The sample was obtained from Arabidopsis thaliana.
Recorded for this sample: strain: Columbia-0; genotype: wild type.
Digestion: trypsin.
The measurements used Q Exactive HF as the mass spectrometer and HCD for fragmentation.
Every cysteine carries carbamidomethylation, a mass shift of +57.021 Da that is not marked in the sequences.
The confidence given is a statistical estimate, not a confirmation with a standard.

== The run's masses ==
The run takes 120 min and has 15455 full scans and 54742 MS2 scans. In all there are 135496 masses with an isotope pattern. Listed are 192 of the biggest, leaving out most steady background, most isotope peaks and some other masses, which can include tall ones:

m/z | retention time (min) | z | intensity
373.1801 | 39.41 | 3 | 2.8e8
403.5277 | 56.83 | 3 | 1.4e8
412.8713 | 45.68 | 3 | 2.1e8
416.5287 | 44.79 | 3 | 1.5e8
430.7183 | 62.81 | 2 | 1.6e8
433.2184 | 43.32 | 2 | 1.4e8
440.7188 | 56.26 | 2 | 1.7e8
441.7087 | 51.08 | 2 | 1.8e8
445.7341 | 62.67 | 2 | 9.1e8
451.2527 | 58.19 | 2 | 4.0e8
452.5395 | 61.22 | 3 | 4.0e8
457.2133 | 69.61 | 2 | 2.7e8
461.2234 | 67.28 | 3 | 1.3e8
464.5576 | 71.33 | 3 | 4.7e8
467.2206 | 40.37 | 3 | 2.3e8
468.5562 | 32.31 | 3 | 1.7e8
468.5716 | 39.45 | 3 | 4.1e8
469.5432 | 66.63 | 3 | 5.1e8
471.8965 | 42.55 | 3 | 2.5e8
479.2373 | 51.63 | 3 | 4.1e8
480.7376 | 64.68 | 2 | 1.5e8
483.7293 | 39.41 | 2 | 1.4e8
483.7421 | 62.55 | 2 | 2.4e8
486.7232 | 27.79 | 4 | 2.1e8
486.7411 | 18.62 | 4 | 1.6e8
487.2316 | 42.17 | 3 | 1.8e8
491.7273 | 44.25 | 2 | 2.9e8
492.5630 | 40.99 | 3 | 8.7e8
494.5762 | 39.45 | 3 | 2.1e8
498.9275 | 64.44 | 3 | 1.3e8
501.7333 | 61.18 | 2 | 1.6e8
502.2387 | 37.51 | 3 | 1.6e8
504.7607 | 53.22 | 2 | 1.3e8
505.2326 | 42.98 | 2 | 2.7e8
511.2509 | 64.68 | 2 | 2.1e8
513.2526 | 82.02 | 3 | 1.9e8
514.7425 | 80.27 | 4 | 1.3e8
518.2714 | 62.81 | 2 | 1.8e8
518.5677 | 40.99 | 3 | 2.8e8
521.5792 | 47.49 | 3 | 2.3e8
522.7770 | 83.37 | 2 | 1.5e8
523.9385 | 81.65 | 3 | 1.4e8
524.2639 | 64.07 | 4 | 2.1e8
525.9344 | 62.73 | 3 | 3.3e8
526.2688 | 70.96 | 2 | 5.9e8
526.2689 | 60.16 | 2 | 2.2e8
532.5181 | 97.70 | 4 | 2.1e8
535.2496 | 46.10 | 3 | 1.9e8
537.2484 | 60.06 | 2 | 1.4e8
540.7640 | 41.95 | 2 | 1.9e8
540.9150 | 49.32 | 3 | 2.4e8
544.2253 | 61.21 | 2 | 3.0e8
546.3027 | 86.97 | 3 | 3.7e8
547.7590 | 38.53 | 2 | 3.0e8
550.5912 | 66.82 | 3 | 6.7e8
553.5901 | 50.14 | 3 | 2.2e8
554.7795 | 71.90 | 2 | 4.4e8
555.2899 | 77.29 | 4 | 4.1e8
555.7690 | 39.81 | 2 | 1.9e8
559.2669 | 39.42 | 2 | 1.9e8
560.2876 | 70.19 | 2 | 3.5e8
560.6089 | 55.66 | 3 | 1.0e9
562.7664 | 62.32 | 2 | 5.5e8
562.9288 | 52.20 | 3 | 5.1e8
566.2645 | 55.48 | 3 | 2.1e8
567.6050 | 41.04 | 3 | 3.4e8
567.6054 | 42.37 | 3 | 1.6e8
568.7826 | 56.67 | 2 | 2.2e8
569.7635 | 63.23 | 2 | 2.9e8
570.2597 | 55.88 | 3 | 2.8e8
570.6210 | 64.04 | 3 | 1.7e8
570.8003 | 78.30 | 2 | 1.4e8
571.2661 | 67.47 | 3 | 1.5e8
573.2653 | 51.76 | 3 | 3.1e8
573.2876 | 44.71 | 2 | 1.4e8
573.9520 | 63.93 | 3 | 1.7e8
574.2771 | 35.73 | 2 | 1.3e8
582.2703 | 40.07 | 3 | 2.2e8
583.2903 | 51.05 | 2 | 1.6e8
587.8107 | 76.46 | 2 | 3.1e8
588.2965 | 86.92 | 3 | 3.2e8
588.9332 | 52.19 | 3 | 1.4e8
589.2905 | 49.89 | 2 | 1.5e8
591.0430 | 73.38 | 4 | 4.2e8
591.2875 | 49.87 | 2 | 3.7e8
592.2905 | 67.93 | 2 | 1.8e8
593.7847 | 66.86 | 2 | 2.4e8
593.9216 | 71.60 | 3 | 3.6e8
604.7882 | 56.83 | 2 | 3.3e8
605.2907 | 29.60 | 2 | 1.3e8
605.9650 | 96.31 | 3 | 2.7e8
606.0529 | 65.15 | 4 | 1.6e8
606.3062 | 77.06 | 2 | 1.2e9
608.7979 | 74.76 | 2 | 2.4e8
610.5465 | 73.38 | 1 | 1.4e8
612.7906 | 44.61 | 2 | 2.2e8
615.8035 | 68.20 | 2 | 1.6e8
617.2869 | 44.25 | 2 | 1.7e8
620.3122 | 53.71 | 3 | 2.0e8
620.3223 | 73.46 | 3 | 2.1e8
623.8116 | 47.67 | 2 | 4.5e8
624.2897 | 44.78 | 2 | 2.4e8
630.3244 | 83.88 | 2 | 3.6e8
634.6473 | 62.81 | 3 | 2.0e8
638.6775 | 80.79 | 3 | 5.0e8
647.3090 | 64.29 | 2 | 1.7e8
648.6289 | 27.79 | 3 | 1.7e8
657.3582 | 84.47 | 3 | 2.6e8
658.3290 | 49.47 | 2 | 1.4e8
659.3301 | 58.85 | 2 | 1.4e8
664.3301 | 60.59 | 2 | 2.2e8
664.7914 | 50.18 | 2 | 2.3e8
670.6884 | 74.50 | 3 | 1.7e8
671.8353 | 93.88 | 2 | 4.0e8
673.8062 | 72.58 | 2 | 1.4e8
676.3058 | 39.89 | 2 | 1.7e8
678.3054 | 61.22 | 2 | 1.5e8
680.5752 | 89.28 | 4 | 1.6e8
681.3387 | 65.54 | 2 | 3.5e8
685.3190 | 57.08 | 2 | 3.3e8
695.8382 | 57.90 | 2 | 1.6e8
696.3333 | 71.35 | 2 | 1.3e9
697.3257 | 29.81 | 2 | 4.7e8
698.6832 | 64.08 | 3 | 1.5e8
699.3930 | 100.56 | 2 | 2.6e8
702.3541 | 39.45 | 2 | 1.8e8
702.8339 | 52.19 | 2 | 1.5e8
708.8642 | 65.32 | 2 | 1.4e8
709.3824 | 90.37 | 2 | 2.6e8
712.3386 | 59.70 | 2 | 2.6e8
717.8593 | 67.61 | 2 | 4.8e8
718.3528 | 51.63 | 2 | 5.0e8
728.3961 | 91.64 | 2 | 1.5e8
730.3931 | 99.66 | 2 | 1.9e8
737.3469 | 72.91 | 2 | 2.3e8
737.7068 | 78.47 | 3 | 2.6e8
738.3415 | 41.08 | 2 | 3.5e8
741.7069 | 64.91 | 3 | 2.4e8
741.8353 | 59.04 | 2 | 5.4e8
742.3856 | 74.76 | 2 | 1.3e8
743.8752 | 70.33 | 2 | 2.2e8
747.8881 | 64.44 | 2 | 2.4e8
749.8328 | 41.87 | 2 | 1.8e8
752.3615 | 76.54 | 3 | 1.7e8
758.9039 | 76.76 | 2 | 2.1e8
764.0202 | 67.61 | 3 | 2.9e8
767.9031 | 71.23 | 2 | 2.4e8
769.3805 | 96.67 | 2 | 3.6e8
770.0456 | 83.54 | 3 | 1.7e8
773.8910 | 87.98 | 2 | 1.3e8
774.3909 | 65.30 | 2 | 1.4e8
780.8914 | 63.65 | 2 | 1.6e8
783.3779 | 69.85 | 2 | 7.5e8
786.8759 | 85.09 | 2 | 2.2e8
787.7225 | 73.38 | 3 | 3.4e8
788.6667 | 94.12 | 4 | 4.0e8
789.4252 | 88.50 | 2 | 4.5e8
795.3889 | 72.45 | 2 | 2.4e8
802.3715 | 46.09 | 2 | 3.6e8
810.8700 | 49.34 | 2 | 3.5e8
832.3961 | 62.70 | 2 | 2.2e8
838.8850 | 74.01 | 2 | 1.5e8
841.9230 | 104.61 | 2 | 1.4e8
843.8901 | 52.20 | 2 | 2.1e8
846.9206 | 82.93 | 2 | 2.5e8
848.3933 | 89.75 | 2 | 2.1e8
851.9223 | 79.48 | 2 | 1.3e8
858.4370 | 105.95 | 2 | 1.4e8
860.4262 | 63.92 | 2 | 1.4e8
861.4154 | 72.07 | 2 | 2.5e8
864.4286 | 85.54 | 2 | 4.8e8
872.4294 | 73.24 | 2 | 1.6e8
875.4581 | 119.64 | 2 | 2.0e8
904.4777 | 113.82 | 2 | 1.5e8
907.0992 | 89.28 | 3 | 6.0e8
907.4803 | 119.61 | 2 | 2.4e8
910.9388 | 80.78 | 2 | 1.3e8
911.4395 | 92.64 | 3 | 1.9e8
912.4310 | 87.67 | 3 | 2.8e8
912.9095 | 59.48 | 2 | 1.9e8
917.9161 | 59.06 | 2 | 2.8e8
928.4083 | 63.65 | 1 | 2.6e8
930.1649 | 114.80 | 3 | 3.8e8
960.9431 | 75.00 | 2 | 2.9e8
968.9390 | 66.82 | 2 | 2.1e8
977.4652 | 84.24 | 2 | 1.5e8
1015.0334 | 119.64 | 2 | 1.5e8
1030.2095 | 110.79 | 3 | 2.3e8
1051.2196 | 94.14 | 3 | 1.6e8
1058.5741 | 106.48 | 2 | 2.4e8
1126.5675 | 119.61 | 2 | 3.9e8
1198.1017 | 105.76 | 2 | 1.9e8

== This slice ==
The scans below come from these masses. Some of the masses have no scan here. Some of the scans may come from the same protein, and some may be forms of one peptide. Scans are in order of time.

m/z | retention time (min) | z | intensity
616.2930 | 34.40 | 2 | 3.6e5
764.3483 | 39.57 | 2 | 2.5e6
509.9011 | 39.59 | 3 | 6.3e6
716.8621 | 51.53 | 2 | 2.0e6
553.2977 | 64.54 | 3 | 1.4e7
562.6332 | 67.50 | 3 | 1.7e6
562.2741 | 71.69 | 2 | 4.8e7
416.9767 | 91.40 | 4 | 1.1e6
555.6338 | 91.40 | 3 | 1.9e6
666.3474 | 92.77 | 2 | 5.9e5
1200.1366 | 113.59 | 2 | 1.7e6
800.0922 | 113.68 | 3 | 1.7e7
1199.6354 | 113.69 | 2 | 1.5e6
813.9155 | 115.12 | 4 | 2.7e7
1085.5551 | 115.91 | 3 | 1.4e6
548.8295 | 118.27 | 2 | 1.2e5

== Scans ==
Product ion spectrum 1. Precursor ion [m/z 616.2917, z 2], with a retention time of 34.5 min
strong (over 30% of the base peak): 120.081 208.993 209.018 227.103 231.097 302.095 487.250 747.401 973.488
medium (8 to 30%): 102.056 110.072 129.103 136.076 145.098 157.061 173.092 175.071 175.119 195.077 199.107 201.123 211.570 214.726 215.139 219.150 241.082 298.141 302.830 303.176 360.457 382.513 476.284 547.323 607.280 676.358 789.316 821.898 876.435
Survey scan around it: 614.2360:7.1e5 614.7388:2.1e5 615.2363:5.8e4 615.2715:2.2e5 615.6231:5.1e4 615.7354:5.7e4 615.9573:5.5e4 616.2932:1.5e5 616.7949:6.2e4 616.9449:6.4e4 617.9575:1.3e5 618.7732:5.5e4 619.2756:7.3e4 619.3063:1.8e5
Putative IDs: {"EEPEAEAVTTR": 0.99}
Peak annotations:
487.250 → y9++
747.401 → y7
973.488 → y9
227.103 → int(EP)
231.097 → a2
199.107 → int(EP-CO)
676.358 → y6
547.323 → y5
298.141 → int(PEA)
607.280 → parent-H2O++
876.435 → y8
201.123 → int(VT)
102.056 → a1
175.119 → y1
476.284 → y4
241.082 → b2-H2O

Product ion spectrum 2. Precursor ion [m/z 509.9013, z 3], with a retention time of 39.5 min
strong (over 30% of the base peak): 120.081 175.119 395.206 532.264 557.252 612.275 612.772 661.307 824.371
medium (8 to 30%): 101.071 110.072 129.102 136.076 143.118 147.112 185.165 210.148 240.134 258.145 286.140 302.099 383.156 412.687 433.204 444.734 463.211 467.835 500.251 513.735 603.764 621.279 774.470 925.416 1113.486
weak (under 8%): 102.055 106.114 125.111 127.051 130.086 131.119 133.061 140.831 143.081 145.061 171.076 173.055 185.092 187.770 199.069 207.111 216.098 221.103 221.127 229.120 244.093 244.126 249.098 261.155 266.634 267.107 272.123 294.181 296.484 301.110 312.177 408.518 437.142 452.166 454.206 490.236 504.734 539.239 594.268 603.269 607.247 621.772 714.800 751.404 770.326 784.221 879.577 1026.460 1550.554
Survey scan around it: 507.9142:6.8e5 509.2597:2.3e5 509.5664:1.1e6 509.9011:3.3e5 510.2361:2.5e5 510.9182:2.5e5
Putative IDs: {"DGIQSTTYEHGYR as its M+1 isotope": 0.99}
Peak annotations:
612.772 → y10-NH3++
532.264 → y4
612.275 → y10-H2O++
557.252 → y9++
661.307 → y5
395.206 → y3
175.119 → y1
824.371 → y6
463.211 → y7++
258.145 → a3
286.140 → b3
101.071 → imm(Q)
925.416 → y7
110.072 → imm(H)
412.687 → y6++
136.076 → imm(Y)
621.279 → y10++
513.735 → y8++
1113.486 → y9
1026.460 → y8
216.098 → int(QS)
173.055 → b2
145.061 → a2
249.098 → int(EH-H2O)
266.634 → y4++
504.734 → y8-H2O++
454.206 → y7-H2O++
267.107 → int(EH)
102.055 → imm(E)

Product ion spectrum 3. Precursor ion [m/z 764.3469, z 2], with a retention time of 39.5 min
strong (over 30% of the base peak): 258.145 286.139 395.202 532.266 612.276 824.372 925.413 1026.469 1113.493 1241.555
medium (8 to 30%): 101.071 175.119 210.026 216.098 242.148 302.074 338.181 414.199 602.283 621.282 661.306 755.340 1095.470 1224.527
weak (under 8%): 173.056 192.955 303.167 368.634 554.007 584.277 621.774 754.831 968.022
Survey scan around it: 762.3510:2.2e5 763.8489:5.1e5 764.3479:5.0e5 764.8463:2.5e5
Putative IDs: {"DGIQSTTYEHGYR as its M+1 isotope": 0.99}
Peak annotations:
1113.493 → y9
532.266 → y4
286.139 → b3
925.413 → y7
395.202 → y3
1026.469 → y8
1241.555 → y10
258.145 → a3
824.372 → y6
612.276 → y10-H2O++
602.283 → b6
101.071 → imm(Q)
661.306 → y5
175.119 → y1
621.282 → y10++
1224.527 → y10-NH3
755.340 → parent-NH3++
414.199 → b4
338.181 → y2
242.148 → int(IQ)
216.098 → int(QS)
1095.470 → y9-H2O
173.056 → b2
754.831 → parent-H2O++
584.277 → b6-H2O

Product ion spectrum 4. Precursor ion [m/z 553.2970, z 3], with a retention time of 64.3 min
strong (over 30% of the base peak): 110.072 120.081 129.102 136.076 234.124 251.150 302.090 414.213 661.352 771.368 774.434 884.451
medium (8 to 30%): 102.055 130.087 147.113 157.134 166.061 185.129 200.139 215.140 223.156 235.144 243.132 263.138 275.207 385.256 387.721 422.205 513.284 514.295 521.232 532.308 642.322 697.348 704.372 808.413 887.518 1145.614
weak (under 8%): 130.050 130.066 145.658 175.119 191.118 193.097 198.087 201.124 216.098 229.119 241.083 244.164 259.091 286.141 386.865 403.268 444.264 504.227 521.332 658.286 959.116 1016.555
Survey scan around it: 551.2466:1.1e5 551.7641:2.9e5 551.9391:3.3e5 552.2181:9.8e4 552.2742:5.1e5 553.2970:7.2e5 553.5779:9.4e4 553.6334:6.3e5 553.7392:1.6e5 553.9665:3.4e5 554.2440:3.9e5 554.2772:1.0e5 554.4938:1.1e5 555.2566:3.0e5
Putative IDs: {"LHYVEEILEEQKK": 0.99}
Peak annotations:
771.368 → b6
251.150 → b2
661.352 → y5
774.434 → y6
129.102 → y1-H2O
136.076 → imm(Y)
414.213 → b3
110.072 → imm(H)
884.451 → b7
235.144 → int(YV-CO)
387.721 → y6++
532.308 → y4
102.055 → imm(E)
147.113 → y1
704.372 → y11++
642.322 → b5
223.156 → a2
275.207 → y2
130.087 → y1-NH3
263.138 → int(YV)
1145.614 → y9
887.518 → y7
385.256 → y3-H2O
243.132 → int(EI)
514.295 → y4-H2O
513.284 → b4
215.140 → int(EI-CO)
241.083 → int(EE-H2O)
444.264 → y7++
201.124 → int(VE-CO)
1016.555 → y8
259.091 → int(EE)
229.119 → int(VE)
403.268 → y3

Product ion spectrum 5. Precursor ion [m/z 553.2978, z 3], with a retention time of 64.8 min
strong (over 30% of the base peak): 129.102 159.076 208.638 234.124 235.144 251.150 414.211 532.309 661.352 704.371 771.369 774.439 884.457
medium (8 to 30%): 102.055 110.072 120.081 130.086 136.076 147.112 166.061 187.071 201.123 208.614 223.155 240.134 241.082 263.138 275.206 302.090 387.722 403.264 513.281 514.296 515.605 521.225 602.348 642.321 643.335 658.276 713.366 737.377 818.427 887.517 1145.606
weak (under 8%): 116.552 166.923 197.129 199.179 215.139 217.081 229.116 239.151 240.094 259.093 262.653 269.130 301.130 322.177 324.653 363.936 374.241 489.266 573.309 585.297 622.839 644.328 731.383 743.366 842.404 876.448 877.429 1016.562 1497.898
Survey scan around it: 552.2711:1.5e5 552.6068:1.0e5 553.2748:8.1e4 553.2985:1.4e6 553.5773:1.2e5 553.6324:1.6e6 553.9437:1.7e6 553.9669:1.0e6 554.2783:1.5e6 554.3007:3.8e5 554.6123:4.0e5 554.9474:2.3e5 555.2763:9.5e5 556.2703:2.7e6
The same precursor as scan 4. The peaks in common include that scan's y4, y5, y6, y6++, y7, y8, y9 and y11++.
Putative IDs: {"LHYVEEILEEQKK": 0.99}
Peak annotations:
251.150 → b2
771.369 → b6
661.352 → y5
774.439 → y6
129.102 → y1-H2O
414.211 → b3
884.457 → b7
704.371 → y11++
532.309 → y4
235.144 → int(YV-CO)
387.722 → y6++
102.055 → imm(E)
110.072 → imm(H)
136.076 → imm(Y)
642.321 → b5
643.335 → y5-H2O
147.112 → y1
223.155 → a2
521.225 → int(YVEE)
513.281 → b4
275.206 → y2
130.086 → y1-NH3
514.296 → y4-H2O
887.517 → y7
515.605 → y12+++
403.264 → y3
1145.606 → y9
241.082 → int(EE-H2O)
263.138 → int(YV)
622.839 → y10++
573.309 → y9++
1016.562 → y8
644.328 → y5-NH3
301.130 → int(HY)
322.177 → y5-H2O++
259.093 → int(EE)
Probable second peptide in the scan: DALREQESELDNLK, charge 3, m/z 553.94; its peaks: b2 187.071, y3 374.241, y4 489.266, b5 585.297, y5 602.348, y7 818.427, b7 842.404

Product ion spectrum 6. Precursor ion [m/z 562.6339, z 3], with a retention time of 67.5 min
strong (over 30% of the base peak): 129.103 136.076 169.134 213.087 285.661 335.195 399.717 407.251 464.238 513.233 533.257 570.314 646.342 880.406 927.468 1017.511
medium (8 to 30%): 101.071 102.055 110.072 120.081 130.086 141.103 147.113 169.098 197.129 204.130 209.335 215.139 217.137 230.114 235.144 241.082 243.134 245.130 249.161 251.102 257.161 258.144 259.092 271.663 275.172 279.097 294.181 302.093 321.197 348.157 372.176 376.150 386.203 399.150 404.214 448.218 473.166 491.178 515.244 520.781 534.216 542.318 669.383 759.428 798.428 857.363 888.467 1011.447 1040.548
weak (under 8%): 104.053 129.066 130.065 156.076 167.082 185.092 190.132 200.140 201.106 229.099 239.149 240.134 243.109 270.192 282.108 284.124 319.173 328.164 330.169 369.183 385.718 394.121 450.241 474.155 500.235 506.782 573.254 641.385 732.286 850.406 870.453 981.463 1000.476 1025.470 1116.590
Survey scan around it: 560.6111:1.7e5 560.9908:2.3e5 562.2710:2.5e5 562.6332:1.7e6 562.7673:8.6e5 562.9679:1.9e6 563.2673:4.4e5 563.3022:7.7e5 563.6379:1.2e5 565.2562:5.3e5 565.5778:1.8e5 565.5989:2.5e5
Putative IDs: {"RLHYVEEILEEQK": 0.99}
Peak annotations:
136.076 → imm(Y)
407.251 → b3
570.314 → b4
285.661 → b4++
646.342 → y5
464.238 → b7++
399.717 → b6++
533.257 → y4
927.468 → b7
129.103 → y1-H2O
335.195 → b5++
1017.511 → y8
147.113 → y1
888.467 → y7
669.383 → b5
258.144 → y2-NH3
386.203 → y3-H2O
275.172 → y2
759.428 → y6
243.134 → int(EI)
798.428 → b6
404.214 → y3
215.139 → int(EI-CO)
130.086 → y1-NH3
110.072 → imm(H)
102.055 → imm(E)
520.781 → b8++
257.161 → y2-H2O
372.176 → int(EEI)
542.318 → a4
259.092 → int(EE)
204.130 → b3++
1040.548 → b8
515.244 → y4-H2O
241.082 → int(EE-H2O)
101.071 → imm(Q)
270.192 → b2
500.235 → int(LEEQ)
641.385 → a5
1000.476 → y8-NH3
870.453 → y7-H2O

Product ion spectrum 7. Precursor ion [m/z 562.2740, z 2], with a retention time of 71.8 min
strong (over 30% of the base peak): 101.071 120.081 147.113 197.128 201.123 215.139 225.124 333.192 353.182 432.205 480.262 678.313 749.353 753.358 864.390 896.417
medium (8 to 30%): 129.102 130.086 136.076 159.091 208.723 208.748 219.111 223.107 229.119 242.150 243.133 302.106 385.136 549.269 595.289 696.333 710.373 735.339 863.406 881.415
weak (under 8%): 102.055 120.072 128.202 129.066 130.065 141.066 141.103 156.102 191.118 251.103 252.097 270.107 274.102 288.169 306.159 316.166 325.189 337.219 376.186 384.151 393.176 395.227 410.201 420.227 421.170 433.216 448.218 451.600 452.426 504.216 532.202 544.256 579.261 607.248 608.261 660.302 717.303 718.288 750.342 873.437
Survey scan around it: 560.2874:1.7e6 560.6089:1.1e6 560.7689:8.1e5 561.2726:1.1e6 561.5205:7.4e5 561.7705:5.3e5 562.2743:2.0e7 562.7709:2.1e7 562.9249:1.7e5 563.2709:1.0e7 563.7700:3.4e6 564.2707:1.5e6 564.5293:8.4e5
Putative IDs: {"ELQGTDFWK": 0.99}
Peak annotations:
215.139 → a2
753.358 → y6
120.081 → imm(F)
864.390 → y7-NH3
333.192 → y2
101.071 → imm(Q)
225.124 → b2-H2O
353.182 → b3-H2O
147.113 → y1
480.262 → y3
432.205 → y7-H2O++
881.415 → y7
130.086 → y1-NH3
595.289 → y4
735.339 → y6-H2O
242.150 → int(LQ)
129.102 → y1-H2O
243.133 → b2
696.333 → y5
863.406 → y7-H2O
159.091 → imm(W)
421.170 → int(GTDF)
316.166 → y2-NH3
102.055 → a1
410.201 → b4-H2O
274.102 → int(GTD)

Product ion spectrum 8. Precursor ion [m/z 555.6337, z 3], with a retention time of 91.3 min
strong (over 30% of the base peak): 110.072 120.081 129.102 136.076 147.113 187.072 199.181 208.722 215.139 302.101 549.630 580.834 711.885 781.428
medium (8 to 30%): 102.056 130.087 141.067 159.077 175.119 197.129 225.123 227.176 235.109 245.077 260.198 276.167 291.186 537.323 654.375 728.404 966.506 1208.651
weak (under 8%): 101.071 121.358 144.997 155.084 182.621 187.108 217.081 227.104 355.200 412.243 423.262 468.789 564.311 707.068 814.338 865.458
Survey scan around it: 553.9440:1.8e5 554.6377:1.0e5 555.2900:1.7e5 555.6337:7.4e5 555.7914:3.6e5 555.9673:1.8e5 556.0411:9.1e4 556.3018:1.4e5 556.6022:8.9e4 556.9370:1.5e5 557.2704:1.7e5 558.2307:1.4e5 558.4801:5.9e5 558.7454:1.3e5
Putative IDs: {"ELDFSHLLEHLRR": 0.99}
Peak annotations:
199.181 → int(LL-CO)
711.885 → y11++
120.081 → imm(F)
215.139 → a2
580.834 → y9++
549.630 → parent-H2O+++
110.072 → imm(H)
654.375 → y10++
537.323 → y8++
175.119 → y1
102.056 → a1
225.123 → b2-H2O
227.176 → int(LL)
291.186 → y4++
235.109 → int(FS)
468.789 → y7++
412.243 → y6++

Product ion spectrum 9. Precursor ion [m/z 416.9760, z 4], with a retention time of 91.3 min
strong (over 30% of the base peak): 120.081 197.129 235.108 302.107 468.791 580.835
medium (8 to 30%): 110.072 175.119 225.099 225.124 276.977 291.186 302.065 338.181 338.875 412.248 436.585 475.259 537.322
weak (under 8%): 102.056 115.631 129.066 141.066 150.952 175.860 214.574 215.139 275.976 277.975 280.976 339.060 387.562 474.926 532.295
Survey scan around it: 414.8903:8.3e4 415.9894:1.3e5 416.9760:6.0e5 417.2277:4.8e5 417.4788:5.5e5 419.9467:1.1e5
Same neutral mass as scan 8, at another charge and at about the same time. The peaks in common include scan 8's y1, y4++, y6++, y7++, y8++ and y9++.
Putative IDs: {"ELDFSHLLEHLRR": 0.99}
Peak annotations:
120.081 → imm(F)
235.108 → int(FS)
468.791 → y7++
580.835 → y9++
225.099 → int(SH)
225.124 → b2-H2O
537.322 → y8++
110.072 → imm(H)
475.259 → y11+++ iso1
175.119 → y1
291.186 → y4++
436.585 → y10+++
412.248 → y6++
338.181 → int(SHL)
474.926 → y11+++
387.562 → y9+++
102.056 → a1
215.139 → a2

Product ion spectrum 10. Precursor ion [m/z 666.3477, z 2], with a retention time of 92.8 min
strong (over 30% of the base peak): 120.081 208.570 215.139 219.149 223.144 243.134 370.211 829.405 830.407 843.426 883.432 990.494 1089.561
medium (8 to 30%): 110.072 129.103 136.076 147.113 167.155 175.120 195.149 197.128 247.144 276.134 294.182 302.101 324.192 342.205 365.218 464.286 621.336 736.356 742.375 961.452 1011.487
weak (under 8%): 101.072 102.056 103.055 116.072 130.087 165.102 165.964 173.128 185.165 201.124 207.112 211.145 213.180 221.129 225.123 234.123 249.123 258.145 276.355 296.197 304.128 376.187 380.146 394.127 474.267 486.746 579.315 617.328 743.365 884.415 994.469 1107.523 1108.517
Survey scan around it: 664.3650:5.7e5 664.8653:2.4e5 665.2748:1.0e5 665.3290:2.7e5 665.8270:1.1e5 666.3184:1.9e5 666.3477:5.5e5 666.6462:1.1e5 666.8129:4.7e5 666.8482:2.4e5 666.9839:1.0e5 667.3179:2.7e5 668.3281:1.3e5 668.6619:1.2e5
Putative IDs: {"EIVFTYDVAFK": 0.99}
Peak annotations:
120.081 → imm(F)
215.139 → a2
243.134 → b2
843.426 → y7
990.494 → y8
219.149 → int(VF-CO)
1089.561 → y9
129.103 → y1-H2O
365.218 → y3
742.375 → y6
136.076 → imm(Y)
464.286 → y4
247.144 → int(VF)
147.113 → y1
342.205 → b3
324.192 → b3-H2O
294.182 → y2
225.123 → b2-H2O
486.746 → y8-H2O++
380.146 → int(TYD)
102.056 → a1
249.123 → int(FT)
579.315 → y5
221.129 → int(FT-CO)
130.087 → y1-NH3

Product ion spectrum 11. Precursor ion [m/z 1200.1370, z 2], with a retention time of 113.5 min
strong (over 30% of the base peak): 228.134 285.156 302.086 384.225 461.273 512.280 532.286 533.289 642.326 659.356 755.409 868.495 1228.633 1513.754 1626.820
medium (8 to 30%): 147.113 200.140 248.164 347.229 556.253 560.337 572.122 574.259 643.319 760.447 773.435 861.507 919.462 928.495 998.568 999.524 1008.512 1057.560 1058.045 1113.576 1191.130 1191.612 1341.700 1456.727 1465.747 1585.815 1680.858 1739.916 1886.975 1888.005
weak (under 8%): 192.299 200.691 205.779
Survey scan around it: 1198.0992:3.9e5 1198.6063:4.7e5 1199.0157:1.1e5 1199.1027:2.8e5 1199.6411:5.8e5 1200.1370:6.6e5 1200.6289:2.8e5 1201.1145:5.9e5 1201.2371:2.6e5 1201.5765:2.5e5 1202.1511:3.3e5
Putative IDs: {"NLGVQFLLGDLDDHTSLVNSIK as its M+1 isotope": 0.99}
Peak annotations:
1513.754 → y14
285.156 → b3
228.134 → b2
1626.820 → y15
384.225 → b4
755.409 → b7-NH3
1228.633 → y11
512.280 → b5
659.356 → b6
642.326 → b6-NH3
868.495 → b8-NH3
461.273 → y4
1113.576 → y10
560.337 → y5
1739.916 → y16
998.568 → y9
1341.700 → y12
200.140 → a2
347.229 → y3
1456.727 → y13
1191.130 → parent-NH3++
1886.975 → y17
999.524 → y18-NH3++
861.507 → y8
760.447 → y7
147.113 → y1
1057.560 → b10

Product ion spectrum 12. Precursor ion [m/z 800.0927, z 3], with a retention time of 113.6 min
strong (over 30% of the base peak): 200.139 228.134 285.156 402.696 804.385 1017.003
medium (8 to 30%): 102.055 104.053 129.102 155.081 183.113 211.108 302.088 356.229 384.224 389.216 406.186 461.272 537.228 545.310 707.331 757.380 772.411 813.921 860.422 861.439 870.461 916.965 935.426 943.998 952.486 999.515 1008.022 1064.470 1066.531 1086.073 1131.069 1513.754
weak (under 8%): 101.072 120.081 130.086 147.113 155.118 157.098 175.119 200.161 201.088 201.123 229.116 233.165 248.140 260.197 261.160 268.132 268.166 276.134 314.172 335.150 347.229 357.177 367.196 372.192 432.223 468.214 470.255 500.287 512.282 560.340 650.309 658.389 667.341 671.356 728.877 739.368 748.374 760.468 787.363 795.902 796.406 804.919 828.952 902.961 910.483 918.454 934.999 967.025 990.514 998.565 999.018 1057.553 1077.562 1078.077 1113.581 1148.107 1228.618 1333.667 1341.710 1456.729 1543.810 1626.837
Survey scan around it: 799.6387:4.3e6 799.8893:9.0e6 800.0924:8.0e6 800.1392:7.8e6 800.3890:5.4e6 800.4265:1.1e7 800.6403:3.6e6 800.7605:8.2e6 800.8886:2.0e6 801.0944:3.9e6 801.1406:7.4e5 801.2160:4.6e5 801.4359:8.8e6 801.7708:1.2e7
Putative IDs: {"NLGVQFLLGDLDDHTSLVNSIK": 0.99}
Peak annotations:
200.139 → a2
228.134 → b2
285.156 → b3
813.921 → y15++
757.380 → y14++
1086.073 → y20++
999.515 → y18-NH3++
870.461 → y16++
943.998 → y17++
1008.022 → y18++
183.113 → int(SL-H2O)
1513.754 → y14
129.102 → y1-H2O
384.224 → b4
461.272 → y4
356.229 → a4
211.108 → b2-NH3
389.216 → int(QFL)
999.018 → y18-H2O++
147.113 → y1
229.116 → int(DL)
998.565 → y9
1626.837 → y15
276.134 → int(QF)
432.223 → int(GVQF)
671.356 → y12++
1341.710 → y12
101.072 → imm(Q)
1113.581 → y10
560.340 → y5
261.160 → int(FL)
1228.618 → y11
347.229 → y3
934.999 → y17-H2O++
1456.729 → y13
748.374 → y14-H2O++
201.123 → int(SL)
804.919 → y15-H2O++
233.165 → int(FL-CO)
248.140 → int(QF-CO)
1077.562 → y20-NH3++
130.086 → y1-NH3
157.098 → int(GV)
120.081 → imm(F)
268.132 → b3-NH3
512.282 → b5
260.197 → y2
367.196 → b4-NH3

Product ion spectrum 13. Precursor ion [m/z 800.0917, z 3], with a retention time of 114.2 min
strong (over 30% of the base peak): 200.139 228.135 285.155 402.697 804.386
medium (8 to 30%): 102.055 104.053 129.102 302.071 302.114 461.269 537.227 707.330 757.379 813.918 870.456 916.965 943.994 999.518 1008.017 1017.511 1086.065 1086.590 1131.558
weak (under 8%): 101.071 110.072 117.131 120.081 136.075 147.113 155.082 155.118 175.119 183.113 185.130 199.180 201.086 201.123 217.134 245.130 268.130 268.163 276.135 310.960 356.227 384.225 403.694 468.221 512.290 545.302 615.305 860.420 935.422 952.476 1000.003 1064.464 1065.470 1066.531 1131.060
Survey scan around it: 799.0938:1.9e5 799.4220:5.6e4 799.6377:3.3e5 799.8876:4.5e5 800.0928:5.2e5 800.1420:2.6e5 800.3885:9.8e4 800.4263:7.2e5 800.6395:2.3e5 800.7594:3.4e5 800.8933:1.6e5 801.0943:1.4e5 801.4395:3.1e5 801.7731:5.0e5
Same precursor as scan 12. Shared peaks include scan 12's y1, y4, y14++, y15++, y16++, y17++, y18++ and y20++.
Putative IDs: {"NLGVQFLLGDLDDHTSLVNSIK": 0.90}
Peak annotations:
200.139 → a2
228.135 → b2
285.155 → b3
757.379 → y14++
1086.065 → y20++
813.918 → y15++
943.994 → y17++
129.102 → y1-H2O
870.456 → y16++
1008.017 → y18++
999.518 → y18-NH3++
461.269 → y4
1017.511 → b19-H2O++
356.227 → a4
384.225 → b4
147.113 → y1
120.081 → imm(F)
101.071 → imm(Q)
201.123 → int(SL)
183.113 → int(SL-H2O)
110.072 → imm(H)
276.135 → int(QF)
268.130 → b3-NH3
512.290 → b5

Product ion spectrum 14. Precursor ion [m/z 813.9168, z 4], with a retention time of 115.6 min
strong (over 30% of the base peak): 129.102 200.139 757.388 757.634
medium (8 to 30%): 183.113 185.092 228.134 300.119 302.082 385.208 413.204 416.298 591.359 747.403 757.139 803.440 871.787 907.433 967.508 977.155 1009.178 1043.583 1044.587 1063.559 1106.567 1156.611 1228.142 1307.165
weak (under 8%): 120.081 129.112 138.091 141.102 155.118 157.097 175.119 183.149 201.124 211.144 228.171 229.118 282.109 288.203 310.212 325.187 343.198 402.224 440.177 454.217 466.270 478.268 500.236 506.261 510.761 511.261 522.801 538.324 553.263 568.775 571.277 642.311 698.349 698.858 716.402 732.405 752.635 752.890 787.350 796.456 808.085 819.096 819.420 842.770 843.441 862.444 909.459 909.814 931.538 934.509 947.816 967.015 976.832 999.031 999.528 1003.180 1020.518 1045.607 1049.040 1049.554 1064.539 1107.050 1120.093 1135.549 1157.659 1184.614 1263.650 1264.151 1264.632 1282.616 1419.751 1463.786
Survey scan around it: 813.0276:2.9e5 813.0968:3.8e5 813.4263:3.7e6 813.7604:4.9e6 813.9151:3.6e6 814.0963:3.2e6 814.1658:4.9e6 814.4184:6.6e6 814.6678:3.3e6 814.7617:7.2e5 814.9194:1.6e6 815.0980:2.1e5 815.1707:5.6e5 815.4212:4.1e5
Putative IDs: {"NLPSDISASEIEEEFKNFGTIKPDGVFLR": 0.99}
Peak annotations:
200.139 → a2
757.388 → y27++++ iso1
757.634 → y27++++ iso2
803.440 → y7
300.119 → int(PSD)
1009.178 → y27+++
228.134 → b2
757.139 → y27++++
413.204 → int(LPSD)
1307.165 → y23++
591.359 → y5
871.787 → y23+++
1063.559 → y18++
1228.142 → y21++
120.081 → imm(F)
500.236 → int(PSDIS)
1120.093 → y19++
931.538 → y8
1264.151 → y22++ iso1
947.816 → y25+++
282.109 → int(PSD-H2O)
976.832 → y26+++
999.528 → y17++ iso1
732.405 → y13++
796.456 → y14++
934.509 → y16++
819.096 → y21+++
1263.650 → y22++
842.770 → y22+++
1184.614 → y20++
402.224 → y7++
999.031 → y17++
175.119 → y1
325.187 → b3
129.112 → imm(R)
571.277 → int(PSDISA)
466.270 → y8++
288.203 → y2
Probable second peptide in the scan: KVDYPLVLDIFDLCSEDLRK, charge 3, m/z 813.42; its peaks: b2 228.171, b3 343.198, y3 416.298, b4 506.261, b6 716.402, y6 747.403, y7 907.433, y8 1020.518, b9 1043.583, y9 1135.549, y10 1282.616

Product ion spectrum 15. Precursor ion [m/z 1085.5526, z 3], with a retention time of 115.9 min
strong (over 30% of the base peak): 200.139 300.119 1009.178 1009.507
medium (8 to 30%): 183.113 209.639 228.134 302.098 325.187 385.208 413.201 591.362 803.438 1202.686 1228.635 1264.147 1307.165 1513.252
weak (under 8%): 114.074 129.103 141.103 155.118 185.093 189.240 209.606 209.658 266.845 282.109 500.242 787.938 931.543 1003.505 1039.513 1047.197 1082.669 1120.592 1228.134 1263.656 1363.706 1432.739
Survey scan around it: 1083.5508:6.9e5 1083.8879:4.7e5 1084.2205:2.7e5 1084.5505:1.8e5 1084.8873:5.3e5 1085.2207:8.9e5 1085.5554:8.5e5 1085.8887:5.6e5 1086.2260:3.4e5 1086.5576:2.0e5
Putative IDs: {"NLPSDISASEIEEEFKNFGTIKPDGVFLR as its M+2 isotope": 0.90}
Peak annotations:
200.139 → a2
1009.507 → y27+++ iso1
300.119 → int(PSD)
1009.178 → y27+++
228.134 → b2
1513.252 → y27++
591.362 → y5
1307.165 → y23++
413.201 → int(LPSD)
1228.635 → y21++ iso1
1202.686 → y11
803.438 → y7
325.187 → b3
1228.134 → y21++
931.543 → y8
282.109 → int(PSD-H2O)
1363.706 → y24++
1263.656 → y22++
787.938 → y14-NH3++
185.093 → int(PS)

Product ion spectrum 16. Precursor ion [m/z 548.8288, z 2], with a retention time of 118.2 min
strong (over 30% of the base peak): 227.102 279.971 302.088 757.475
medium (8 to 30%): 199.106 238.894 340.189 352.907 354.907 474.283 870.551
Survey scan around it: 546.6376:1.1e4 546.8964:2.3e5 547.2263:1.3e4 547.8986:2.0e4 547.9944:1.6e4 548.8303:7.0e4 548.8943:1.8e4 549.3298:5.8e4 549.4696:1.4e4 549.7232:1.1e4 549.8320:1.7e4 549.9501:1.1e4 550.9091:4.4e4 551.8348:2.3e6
Putative IDs: {"EPLWKPKAK": 0.85, "something unlisted": 0.15}
Peak annotations:
757.475 → y6
227.102 → b2
199.106 → a2
870.551 → y7
340.189 → b3

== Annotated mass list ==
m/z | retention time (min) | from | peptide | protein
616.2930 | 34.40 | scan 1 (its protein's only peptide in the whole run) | EEPEAEAVTTR | COAC2 (rests on one peptide)
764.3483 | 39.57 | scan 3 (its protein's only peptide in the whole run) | DGIQSTTYEHGYR as its M+1 isotope | TMN6 (rests on one peptide)
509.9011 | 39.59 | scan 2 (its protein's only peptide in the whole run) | DGIQSTTYEHGYR as its M+1 isotope | TMN6 (rests on one peptide)
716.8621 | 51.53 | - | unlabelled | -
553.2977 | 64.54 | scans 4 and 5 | LHYVEEILEEQKK | At1g55890
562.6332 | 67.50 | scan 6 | RLHYVEEILEEQK | At1g55890
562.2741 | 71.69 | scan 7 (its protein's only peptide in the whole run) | ELQGTDFWK | Uncharacterized protein At2g03780 (Q9ZPQ4) (rests on one peptide)
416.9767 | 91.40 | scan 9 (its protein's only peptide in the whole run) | ELDFSHLLEHLRR | COG3 (rests on one peptide)
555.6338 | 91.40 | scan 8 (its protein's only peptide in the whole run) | ELDFSHLLEHLRR | COG3 (rests on one peptide)
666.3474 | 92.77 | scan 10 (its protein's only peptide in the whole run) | EIVFTYDVAFK | TMN6 (rests on one peptide)
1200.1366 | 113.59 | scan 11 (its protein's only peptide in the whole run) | NLGVQFLLGDLDDHTSLVNSIK as its M+1 isotope | PCBER1 (rests on one peptide)
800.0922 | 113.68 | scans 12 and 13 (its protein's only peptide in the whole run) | NLGVQFLLGDLDDHTSLVNSIK | PCBER1 (rests on one peptide)
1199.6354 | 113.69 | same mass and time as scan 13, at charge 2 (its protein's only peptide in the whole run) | NLGVQFLLGDLDDHTSLVNSIK | PCBER1 (rests on one peptide)
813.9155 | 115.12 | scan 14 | NLPSDISASEIEEEFKNFGTIKPDGVFLR | Uncharacterized protein (A0A5S9YAR6)
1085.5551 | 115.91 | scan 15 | NLPSDISASEIEEEFKNFGTIKPDGVFLR as its M+2 isotope | Uncharacterized protein (A0A5S9YAR6)
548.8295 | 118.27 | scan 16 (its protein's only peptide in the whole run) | EPLWKPKAK | hypothetical protein (A0A7G2ES21) (rests on one peptide)

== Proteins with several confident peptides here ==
- Scans 2, 3 and 10: 2 peptides of Transmembrane 9 superfamily member 6 (TMN6, Q9C720). These scans cover residues 143-155 and 242-252 of its 637 residues.
- Scans 4, 5 and 6: 2 peptides of Small ribosomal subunit protein mS78 (rPPR3a) (At1g55890, Q9LG23). These scans cover residues 89-102 of its 398 residues.